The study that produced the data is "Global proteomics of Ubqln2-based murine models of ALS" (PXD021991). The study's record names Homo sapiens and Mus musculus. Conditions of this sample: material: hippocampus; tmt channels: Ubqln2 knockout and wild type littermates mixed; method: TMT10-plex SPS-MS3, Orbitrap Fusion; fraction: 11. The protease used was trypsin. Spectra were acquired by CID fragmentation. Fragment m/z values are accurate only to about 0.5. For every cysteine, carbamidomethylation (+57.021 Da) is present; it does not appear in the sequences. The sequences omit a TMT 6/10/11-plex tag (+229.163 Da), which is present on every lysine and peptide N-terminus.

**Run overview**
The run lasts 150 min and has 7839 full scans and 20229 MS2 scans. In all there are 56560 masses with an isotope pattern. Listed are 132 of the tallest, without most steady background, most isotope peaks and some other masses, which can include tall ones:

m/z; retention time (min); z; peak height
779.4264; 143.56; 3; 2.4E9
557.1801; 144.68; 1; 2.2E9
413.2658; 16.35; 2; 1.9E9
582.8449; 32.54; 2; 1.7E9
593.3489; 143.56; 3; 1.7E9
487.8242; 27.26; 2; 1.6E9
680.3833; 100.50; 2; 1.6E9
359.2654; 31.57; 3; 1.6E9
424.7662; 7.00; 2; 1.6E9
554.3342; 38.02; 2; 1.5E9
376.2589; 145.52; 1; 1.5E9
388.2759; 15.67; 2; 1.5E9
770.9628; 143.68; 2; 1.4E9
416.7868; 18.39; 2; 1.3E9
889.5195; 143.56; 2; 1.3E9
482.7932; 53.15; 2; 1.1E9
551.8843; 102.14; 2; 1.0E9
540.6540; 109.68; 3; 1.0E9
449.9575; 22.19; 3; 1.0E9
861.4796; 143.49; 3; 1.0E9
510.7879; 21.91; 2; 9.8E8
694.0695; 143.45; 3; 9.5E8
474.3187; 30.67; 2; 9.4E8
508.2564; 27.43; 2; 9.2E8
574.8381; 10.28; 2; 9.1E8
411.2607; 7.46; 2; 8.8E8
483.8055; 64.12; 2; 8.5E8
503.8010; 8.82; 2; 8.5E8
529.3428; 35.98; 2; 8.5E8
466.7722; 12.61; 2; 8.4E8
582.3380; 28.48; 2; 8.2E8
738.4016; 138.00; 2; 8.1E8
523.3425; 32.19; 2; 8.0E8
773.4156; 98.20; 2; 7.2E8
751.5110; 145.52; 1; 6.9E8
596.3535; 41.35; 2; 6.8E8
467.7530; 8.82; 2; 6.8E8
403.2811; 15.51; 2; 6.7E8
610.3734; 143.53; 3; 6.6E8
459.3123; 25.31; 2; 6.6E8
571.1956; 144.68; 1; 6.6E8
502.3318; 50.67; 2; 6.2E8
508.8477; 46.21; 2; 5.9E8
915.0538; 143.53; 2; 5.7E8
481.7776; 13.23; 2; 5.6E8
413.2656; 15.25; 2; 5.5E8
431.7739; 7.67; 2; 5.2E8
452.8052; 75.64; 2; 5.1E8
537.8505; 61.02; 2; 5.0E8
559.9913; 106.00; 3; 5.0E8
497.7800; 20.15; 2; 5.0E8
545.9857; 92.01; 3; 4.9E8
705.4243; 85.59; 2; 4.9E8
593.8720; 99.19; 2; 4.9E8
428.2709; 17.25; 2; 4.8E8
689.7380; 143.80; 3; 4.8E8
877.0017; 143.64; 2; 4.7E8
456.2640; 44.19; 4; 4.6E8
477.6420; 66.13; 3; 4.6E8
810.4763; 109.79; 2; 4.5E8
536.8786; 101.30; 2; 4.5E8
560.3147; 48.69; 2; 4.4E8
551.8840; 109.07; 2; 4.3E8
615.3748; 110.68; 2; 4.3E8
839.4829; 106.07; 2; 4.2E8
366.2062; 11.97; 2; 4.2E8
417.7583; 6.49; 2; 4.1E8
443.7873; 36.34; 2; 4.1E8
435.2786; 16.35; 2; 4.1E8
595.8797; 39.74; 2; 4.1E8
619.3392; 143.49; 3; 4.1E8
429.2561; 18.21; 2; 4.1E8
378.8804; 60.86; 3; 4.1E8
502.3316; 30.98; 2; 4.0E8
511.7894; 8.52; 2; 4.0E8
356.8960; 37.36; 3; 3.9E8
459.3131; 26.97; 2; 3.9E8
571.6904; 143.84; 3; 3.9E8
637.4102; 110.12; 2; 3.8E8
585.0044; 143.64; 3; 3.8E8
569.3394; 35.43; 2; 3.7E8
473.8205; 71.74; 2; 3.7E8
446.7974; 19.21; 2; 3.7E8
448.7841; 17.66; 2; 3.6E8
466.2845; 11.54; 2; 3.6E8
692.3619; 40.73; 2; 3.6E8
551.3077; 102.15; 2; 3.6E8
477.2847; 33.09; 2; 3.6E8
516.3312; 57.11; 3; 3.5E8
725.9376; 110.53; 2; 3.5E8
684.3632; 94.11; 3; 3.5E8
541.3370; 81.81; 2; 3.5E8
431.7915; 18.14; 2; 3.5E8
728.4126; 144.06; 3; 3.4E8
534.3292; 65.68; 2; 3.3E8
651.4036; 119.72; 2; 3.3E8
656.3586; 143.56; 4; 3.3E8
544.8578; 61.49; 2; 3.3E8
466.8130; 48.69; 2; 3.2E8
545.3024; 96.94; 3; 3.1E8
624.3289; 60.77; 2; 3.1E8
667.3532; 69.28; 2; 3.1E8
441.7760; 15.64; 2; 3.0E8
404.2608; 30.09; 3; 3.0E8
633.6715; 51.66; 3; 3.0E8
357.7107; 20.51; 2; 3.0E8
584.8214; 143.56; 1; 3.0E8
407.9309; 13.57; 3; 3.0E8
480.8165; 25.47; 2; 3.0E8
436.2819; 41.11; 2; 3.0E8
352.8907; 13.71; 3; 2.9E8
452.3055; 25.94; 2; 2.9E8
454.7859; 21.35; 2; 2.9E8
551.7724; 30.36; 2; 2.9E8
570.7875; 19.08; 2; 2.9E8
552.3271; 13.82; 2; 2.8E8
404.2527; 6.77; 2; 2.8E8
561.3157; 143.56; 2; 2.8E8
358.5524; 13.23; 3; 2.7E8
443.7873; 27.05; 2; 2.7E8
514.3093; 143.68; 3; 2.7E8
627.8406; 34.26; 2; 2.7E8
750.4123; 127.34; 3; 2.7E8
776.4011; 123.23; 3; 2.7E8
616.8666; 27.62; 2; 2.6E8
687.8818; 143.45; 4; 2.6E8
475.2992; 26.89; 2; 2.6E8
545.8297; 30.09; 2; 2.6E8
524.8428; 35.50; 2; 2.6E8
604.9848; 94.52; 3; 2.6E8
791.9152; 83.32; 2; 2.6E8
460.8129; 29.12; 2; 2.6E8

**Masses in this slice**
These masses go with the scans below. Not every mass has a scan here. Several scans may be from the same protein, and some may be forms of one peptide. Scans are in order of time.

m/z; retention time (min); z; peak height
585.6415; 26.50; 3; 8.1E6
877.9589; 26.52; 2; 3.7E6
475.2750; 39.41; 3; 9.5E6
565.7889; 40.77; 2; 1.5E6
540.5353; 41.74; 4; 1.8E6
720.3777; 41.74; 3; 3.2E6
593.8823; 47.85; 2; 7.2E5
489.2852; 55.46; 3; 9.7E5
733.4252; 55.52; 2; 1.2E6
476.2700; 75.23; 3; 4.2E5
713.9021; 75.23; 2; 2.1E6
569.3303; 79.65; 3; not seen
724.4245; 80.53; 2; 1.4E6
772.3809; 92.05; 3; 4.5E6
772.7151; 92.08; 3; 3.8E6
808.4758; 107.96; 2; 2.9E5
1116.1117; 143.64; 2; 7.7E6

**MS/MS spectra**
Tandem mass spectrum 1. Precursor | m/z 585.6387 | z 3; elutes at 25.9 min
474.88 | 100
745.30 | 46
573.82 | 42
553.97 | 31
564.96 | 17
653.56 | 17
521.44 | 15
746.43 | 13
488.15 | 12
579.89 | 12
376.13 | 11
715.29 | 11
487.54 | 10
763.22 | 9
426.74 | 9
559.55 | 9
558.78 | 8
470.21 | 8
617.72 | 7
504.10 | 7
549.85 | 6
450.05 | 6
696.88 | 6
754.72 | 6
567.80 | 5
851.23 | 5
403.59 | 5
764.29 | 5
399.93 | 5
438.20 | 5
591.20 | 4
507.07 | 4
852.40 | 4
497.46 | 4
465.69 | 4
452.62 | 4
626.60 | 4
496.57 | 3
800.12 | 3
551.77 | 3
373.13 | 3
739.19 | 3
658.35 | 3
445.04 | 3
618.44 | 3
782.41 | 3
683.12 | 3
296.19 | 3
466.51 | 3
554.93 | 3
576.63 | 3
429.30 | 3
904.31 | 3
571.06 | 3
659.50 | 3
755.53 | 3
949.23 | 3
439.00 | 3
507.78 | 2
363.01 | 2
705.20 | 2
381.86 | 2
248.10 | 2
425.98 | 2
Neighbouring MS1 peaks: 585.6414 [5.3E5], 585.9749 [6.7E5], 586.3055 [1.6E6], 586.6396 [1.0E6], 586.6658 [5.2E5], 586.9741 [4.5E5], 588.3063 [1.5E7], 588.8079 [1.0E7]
Interpreted peaks: 363.01 y3+ | 450.05 y4+ | 521.44 y5+ | 763.22 y7+ | 949.23 y9+ | 474.88 y9++ | 705.20 b5+ | 553.97 b9++ | 653.56 b11++ | 487.54 b8-H2O++ | 579.89 parent-H2O+++ | 764.29 y7+ isotope
Best match: TSTSVTSVNQASTSR, 85%
Source protein: Gamma-aminobutyric acid type B receptor subunit 2 (Gabbr2, Q80T41)

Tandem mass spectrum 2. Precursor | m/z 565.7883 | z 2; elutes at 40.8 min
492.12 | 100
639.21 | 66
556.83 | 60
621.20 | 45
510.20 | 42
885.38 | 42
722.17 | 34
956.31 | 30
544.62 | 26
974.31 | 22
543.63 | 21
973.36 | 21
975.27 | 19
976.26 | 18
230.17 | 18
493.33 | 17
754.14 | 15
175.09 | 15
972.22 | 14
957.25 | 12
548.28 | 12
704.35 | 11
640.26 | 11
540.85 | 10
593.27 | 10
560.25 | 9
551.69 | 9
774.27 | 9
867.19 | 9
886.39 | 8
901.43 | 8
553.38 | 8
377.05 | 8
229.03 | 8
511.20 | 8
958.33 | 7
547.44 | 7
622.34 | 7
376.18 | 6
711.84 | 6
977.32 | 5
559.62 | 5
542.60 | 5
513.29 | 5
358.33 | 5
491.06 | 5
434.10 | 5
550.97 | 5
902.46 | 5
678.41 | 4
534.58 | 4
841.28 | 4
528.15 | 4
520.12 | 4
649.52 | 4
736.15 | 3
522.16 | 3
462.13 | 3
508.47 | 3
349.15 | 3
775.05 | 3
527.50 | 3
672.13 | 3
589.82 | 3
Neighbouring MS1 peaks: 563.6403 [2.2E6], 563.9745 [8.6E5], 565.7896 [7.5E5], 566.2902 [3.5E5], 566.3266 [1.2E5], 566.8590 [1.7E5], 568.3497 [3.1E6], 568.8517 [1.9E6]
Interpreted peaks: 175.09 y1+ | 510.20 y4+ | 639.21 y5+ | 754.14 y6+ | 377.05 b1+ | 492.12 b2+ | 621.20 b3+ | 722.17 b4+ | 885.38 b5+ | 956.31 b6+ | 229.03 y2-NH3+ | 736.15 y6-H2O+ | 704.35 b4-H2O+ | 867.19 b5-H2O+ | 349.15 a1+ | 593.27 a3+ | 556.83 parent-H2O++ | 511.20 y4+ isotope | 622.34 b3+ isotope | 640.26 y5+ isotope | 886.39 b5+ isotope | 957.25 b6+ isotope
Best match: FDETYAR, 99%
Source protein: Ectonucleoside triphosphate diphosphohydrolase 3 (Entpd3, Q8BFW6)

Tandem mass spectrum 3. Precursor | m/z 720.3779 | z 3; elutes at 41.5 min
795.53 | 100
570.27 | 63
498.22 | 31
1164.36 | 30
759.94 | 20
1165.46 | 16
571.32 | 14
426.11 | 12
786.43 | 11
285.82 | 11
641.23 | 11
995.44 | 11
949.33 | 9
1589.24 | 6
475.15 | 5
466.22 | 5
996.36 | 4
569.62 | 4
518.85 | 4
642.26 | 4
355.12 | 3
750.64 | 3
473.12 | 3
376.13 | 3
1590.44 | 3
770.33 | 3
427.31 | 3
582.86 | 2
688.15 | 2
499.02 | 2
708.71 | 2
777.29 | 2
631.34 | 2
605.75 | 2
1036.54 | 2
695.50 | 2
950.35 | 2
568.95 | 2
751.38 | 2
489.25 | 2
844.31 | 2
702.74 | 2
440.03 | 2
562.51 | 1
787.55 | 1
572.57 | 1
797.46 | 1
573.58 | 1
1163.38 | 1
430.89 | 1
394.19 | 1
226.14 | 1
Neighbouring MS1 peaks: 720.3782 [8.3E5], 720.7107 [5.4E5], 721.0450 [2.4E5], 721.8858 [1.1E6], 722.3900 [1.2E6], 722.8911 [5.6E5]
Interpreted peaks: 376.13 y1+ | 473.12 y2+ | 570.27 y3+ | 285.82 y3++ | 770.33 y5+ | 995.44 y7+ | 498.22 y7++ | 777.29 b6+ | 949.33 b8+ | 475.15 b8++ | 518.85 b9++ | 1164.36 b10+ | 582.86 b10++ | 759.94 b13++ | 795.53 b14++ | 466.22 b8-H2O++ | 750.64 b13-H2O++ | 786.43 b14-H2O++ | 641.23 y4+ or y10++ | 571.32 y3+ isotope | 950.35 b8+ isotope | 996.36 y7+ isotope | 1165.46 b10+ isotope
Best match: ATSGACTASQPQEAPPK, 99%
Source protein: Putative lipid scramblase CLPTM1 (Clptm1, Q8VBZ3)

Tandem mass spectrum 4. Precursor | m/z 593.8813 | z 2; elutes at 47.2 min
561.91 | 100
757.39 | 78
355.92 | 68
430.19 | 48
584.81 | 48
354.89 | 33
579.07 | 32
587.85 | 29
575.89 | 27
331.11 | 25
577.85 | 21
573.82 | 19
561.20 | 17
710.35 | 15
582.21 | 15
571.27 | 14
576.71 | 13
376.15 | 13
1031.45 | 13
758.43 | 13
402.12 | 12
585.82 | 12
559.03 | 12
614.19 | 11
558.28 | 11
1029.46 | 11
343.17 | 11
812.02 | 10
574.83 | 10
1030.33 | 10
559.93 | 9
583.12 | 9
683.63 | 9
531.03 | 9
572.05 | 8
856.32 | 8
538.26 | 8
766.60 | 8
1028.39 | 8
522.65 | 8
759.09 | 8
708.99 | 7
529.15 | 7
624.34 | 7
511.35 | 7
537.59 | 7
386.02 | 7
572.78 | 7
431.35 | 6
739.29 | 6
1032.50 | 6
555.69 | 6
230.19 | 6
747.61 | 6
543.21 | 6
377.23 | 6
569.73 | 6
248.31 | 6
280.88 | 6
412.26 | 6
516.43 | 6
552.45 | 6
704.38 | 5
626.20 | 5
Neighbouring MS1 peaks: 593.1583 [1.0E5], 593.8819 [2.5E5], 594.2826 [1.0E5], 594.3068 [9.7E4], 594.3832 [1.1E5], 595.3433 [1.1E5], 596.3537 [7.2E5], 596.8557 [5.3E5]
Interpreted peaks: 376.15 y1+ | 561.20 y3+ | 757.39 y5+ | 856.32 y6+ | 331.11 b1+ | 430.19 b2+ | 626.20 b4+ | 543.21 y3-H2O+ | 412.26 b2-H2O+ | 402.12 a2+ | 584.81 parent-H2O++ | 431.35 b2+ isotope | 758.43 y5+ isotope
Best match: TVPVGQK, 95%
Source protein: NEDD4-binding protein 1 (N4bp1, Q6A037)

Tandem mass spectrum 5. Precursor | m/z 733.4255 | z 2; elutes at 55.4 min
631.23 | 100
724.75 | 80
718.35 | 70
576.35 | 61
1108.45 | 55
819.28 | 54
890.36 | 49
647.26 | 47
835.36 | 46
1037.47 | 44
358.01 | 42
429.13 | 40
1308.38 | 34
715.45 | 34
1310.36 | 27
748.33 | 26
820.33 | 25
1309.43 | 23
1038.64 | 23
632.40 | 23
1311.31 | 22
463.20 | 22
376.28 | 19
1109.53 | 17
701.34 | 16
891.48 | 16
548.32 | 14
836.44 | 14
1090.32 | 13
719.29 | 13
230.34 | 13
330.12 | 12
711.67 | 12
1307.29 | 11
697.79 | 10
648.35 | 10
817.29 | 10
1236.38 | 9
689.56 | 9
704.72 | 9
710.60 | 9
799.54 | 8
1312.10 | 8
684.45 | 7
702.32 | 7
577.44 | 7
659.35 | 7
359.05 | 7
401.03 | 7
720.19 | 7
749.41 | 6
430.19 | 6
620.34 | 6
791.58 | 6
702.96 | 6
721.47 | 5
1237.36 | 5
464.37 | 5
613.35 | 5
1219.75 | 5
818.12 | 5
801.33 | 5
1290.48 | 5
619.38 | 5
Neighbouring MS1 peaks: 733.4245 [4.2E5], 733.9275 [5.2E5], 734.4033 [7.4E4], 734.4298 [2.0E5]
Interpreted peaks: 376.28 y1+ | 463.20 y2+ | 631.23 y4+ | 718.35 y5+ | 819.28 y6+ | 890.36 y7+ | 1037.47 y8+ | 1108.45 y9+ | 358.01 b1+ | 429.13 b2+ | 576.35 b3+ | 647.26 b4+ | 748.33 b5+ | 835.36 b6+ | 1090.32 b9+ | 613.35 y4-H2O+ | 701.34 y5-NH3+ | 801.33 y6-H2O+ | 817.29 b6-H2O+ | 330.12 a1+ | 548.32 a3+ | 619.38 a4+ | 724.75 parent-H2O++ | 430.19 b2+ isotope | 464.37 y2+ isotope | 577.44 b3+ isotope | 632.40 y4+ isotope | 648.35 b4+ isotope | 702.32 y5-NH3+ isotope | 719.29 y5+ isotope | 749.41 b5+ isotope | 818.12 b6-H2O+ isotope | 820.33 y6+ isotope | 836.44 b6+ isotope | 891.48 y7+ isotope | 1038.64 y8+ isotope | 1109.53 y9+ isotope
Best match: QAFATSPASK, 99%
Source protein: Rho family-interacting cell polarization regulator 2 (Ripor2, Q80U16)

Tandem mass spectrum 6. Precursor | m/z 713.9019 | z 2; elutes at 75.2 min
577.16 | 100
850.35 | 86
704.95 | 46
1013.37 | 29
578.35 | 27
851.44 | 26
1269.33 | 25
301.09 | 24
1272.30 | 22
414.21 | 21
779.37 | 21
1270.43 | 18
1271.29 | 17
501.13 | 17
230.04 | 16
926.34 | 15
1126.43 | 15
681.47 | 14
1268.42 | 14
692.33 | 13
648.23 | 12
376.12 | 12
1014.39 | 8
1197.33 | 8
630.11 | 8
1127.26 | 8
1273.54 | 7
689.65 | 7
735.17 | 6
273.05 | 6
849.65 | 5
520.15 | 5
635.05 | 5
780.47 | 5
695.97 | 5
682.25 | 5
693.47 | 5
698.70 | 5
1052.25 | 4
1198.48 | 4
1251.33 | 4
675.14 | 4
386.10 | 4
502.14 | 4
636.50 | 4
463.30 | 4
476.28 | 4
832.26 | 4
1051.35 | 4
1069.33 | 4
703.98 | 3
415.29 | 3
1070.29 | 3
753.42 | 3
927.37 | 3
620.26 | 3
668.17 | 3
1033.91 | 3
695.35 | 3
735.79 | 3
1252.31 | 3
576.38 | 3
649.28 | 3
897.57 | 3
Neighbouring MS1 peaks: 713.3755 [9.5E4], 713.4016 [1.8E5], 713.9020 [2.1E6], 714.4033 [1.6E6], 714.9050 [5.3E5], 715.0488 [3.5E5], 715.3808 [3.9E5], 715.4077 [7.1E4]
Interpreted peaks: 376.12 y1+ | 463.30 y2+ | 520.15 y3+ | 577.16 y4+ | 692.33 y5+ | 779.37 y6+ | 926.34 y7+ | 1013.37 y8+ | 1126.43 y9+ | 301.09 b1+ | 414.21 b2+ | 501.13 b3+ | 648.23 b4+ | 735.17 b5+ | 850.35 b6+ | 1051.35 b9+ | 675.14 y5-NH3+ | 630.11 b4-H2O+ | 832.26 b6-H2O+ | 273.05 a1+ | 386.10 a2+ | 620.26 a4+ | 704.95 parent-H2O++ | 415.29 b2+ isotope | 578.35 y4+ isotope | 649.28 b4+ isotope | 693.47 y5+ isotope | 780.47 y6+ isotope | 851.44 b6+ isotope | 927.37 y7+ isotope | 1014.39 y8+ isotope | 1127.26 y9+ isotope
Best match: ALSFSDGGSK, 99%
Source protein: Leucine zipper putative tumor suppressor 1 (Lzts1, P60853)

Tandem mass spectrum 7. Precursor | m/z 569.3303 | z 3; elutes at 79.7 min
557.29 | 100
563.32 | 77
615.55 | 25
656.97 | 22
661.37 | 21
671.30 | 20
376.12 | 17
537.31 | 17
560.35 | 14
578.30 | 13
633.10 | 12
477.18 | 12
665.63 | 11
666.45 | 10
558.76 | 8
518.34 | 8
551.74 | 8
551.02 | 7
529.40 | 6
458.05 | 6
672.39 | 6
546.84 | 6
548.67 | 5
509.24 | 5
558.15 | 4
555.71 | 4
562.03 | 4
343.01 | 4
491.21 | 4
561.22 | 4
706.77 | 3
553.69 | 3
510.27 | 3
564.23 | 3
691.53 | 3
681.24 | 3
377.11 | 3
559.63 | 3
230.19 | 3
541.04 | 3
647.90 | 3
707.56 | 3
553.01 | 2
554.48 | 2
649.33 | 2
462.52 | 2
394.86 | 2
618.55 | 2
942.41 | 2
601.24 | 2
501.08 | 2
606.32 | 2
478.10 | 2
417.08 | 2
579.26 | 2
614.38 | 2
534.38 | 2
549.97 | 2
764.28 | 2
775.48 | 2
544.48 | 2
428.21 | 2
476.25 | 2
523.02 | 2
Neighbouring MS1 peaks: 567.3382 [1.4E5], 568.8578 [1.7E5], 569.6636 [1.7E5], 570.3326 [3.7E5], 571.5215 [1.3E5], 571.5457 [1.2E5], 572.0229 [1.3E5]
Interpreted peaks: 376.12 y1+ | 477.18 y2+ | 578.30 y3+ | 764.28 y5+ | 518.34 y8++ | 343.01 b1+ | 671.30 b4+ | 942.41 b7+ | 615.55 b10++ | 665.63 b11++ | 560.35 y3-H2O+ | 656.97 b11-H2O++ | 563.32 parent-H2O+++ | 377.11 y1+ isotope | 478.10 y2+ isotope | 579.26 y3+ isotope | 672.39 b4+ isotope
Best match: LSLQPSSGETTK, 99%
Source protein: Pro-interleukin-16 (Il16, O54824)

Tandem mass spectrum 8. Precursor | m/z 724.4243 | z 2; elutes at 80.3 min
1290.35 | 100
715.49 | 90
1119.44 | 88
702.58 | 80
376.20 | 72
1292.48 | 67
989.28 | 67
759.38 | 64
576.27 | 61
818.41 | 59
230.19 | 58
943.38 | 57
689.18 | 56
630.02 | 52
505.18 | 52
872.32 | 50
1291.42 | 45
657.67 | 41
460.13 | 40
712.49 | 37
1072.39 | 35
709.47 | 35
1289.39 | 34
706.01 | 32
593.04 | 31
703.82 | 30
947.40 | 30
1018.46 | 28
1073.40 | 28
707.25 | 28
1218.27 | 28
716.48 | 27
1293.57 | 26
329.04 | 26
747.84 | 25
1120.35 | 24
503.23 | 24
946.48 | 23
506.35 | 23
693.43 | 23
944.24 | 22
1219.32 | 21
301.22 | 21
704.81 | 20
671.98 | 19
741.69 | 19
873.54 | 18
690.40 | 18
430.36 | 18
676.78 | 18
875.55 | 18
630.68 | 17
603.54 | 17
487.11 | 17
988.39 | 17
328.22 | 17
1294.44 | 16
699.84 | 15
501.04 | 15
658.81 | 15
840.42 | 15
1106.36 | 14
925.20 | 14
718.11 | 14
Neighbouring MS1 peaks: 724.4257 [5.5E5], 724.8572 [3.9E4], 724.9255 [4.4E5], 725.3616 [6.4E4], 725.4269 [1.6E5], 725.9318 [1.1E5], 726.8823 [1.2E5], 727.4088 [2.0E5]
Interpreted peaks: 376.20 y1+ | 505.18 y2+ | 576.27 y3+ | 689.18 y4+ | 818.41 y5+ | 947.40 y6+ | 1018.46 y7+ | 1119.44 y8+ | 329.04 b1+ | 430.36 b2+ | 501.04 b3+ | 759.38 b5+ | 872.32 b6+ | 943.38 b7+ | 1072.39 b8+ | 487.11 y2-H2O+ | 301.22 a1+ | 715.49 parent-H2O++ | 506.35 y2+ isotope | 944.24 b7+ isotope | 1073.40 b8+ isotope | 1120.35 y8+ isotope
Best match: VTAEELAEK, 99%
Source protein: DGAT1/2-independent enzyme synthesizing storage lipids (Tmem68, Q9D850)

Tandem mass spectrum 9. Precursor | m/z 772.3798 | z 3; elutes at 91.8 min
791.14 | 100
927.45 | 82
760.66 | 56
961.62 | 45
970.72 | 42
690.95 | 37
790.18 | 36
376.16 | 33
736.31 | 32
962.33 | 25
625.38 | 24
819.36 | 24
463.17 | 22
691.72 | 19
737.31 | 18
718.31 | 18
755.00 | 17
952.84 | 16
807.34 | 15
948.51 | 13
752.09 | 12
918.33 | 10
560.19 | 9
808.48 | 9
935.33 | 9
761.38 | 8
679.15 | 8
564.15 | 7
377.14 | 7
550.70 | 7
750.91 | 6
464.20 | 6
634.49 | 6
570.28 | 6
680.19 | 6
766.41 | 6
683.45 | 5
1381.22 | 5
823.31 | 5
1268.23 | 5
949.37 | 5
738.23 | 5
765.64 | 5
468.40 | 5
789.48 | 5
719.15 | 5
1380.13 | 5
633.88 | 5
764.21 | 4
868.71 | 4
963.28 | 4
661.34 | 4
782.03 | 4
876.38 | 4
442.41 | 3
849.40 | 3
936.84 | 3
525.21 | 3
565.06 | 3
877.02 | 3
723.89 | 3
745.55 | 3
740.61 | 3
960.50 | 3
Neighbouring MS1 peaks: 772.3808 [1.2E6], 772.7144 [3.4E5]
Interpreted peaks: 376.16 y1+ | 463.17 y2+ | 564.15 y3+ | 679.15 y4+ | 736.31 y5+ | 807.34 y6+ | 935.33 y7+ | 633.88 y10++ | 849.40 b5+ | 948.51 b6+ | 690.95 b10++ | 755.00 b11++ | 790.18 b12++ | 819.36 b13++ | 876.38 b14++ | 970.72 b16++ | 661.34 y4-H2O+ | 718.31 y5-H2O+ | 961.62 b16-H2O++ | 560.19 b8-H2O++ or b8-NH3++ | 625.38 b9-H2O++ or y10-NH3++ | 377.14 y1+ isotope | 464.20 y2+ isotope | 565.06 y3+ isotope | 719.15 y5-H2O+ isotope | 737.31 y5+ isotope | 808.48 y6+ isotope | 949.37 b6+ isotope
Best match: CSNEEVTSMIQAGDTSK, 99%
Source protein: Inverted formin-2 (Inf2, E9QLA5)

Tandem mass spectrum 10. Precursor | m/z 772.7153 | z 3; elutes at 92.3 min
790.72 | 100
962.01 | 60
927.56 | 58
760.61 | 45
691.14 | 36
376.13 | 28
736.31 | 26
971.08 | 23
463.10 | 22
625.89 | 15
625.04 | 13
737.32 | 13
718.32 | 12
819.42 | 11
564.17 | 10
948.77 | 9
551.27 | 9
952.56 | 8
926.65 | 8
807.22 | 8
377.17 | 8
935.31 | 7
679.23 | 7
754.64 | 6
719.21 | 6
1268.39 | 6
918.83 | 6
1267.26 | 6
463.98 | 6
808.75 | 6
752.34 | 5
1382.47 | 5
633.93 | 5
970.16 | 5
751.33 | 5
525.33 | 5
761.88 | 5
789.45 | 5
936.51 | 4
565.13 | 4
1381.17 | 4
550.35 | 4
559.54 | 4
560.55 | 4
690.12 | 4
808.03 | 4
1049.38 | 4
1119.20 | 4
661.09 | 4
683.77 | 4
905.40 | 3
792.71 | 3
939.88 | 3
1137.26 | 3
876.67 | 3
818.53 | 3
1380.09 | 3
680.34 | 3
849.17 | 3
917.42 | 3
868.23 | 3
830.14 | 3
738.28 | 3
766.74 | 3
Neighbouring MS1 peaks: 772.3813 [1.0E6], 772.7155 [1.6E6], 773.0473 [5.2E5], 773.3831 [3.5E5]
Interpreted peaks: 376.13 y1+ | 463.10 y2+ | 564.17 y3+ | 679.23 y4+ | 736.31 y5+ | 807.22 y6+ | 935.31 y7+ | 849.17 b5+ | 1049.38 b7+ | 1267.26 b9+ | 691.14 b10++ | 790.72 b12++ | 926.65 b15++ | 718.32 y5-H2O+ | 917.42 y7-H2O+ | 377.17 y1+ isotope | 463.98 y2+ isotope | 565.13 y3+ isotope | 680.34 y4+ isotope | 737.32 y5+ isotope | 808.03 y6+ isotope
Best match: CSNEEVTSMIQAGDTSK picked at isotope +1, 99%
Source protein: Inverted formin-2 (Inf2, E9QLA5)

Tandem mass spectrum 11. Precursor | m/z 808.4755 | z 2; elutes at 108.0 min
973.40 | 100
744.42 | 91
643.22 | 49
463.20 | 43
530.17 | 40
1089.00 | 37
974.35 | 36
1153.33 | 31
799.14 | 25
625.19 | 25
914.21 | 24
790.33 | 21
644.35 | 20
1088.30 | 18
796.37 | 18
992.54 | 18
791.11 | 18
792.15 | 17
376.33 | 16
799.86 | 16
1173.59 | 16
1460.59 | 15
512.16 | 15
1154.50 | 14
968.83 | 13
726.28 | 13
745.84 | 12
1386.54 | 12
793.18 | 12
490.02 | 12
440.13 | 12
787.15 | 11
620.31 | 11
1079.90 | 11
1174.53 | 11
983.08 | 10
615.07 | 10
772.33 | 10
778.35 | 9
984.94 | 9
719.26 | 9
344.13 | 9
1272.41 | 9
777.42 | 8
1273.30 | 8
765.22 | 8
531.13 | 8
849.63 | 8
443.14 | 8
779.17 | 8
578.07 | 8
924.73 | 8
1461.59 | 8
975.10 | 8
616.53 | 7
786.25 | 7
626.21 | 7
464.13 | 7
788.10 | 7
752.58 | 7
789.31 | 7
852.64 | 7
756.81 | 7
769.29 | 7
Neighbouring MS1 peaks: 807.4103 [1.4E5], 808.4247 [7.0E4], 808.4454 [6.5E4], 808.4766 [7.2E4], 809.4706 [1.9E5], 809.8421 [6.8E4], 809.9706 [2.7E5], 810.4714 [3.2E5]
Interpreted peaks: 376.33 y1+ | 463.20 y2+ | 578.07 y3+ | 973.40 y7+ | 1173.59 y9+ | 1272.41 y10+ | 344.13 b1+ | 443.14 b2+ | 530.17 b3+ | 643.22 b4+ | 1153.33 b9+ | 512.16 b3-H2O+ | 625.19 b4-H2O+ | 464.13 y2+ isotope | 531.13 b3+ isotope | 644.35 b4+ isotope | 974.35 y7+ isotope | 1154.50 b9+ isotope | 1174.53 y9+ isotope | 1273.30 y10+ isotope
Best match: NVSIPALNDSK, 99%
Source protein: Gamma-aminobutyric acid type B receptor subunit 2 (Gabbr2, Q80T41)

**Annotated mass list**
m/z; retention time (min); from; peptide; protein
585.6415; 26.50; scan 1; TSTSVTSVNQASTSR; Gabbr2
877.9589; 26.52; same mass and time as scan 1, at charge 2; TSTSVTSVNQASTSR; Gabbr2
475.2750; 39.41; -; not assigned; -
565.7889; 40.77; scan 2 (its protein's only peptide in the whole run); FDETYAR; Entpd3 (rests on one peptide)
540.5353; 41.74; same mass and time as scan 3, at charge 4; ATSGACTASQPQEAPPK; Clptm1
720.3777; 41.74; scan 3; ATSGACTASQPQEAPPK; Clptm1
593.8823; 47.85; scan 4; TVPVGQK; N4bp1
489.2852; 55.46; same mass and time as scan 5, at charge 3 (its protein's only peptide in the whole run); QAFATSPASK; Ripor2 (rests on one peptide)
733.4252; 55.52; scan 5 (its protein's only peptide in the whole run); QAFATSPASK; Ripor2 (rests on one peptide)
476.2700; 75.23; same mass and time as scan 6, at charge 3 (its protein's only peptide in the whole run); ALSFSDGGSK; Lzts1 (rests on one peptide)
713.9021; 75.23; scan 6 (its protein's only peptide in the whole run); ALSFSDGGSK; Lzts1 (rests on one peptide)
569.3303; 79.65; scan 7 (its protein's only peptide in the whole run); LSLQPSSGETTK; Il16 (rests on one peptide)
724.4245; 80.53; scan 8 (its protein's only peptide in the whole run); VTAEELAEK; Tmem68 (rests on one peptide)
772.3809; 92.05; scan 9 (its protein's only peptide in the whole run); CSNEEVTSMIQAGDTSK; Inf2 (rests on one peptide)
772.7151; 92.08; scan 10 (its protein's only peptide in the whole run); CSNEEVTSMIQAGDTSK picked at isotope +1; Inf2 (rests on one peptide)
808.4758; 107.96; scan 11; NVSIPALNDSK; Gabbr2
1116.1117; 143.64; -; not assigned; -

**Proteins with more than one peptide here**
- Scans 1 and 11: 2 peptides of Gamma-aminobutyric acid type B receptor subunit 2 (Gabbr2, Q80T41). These scans cover residues 679-689 and 772-786 of its 940 residues.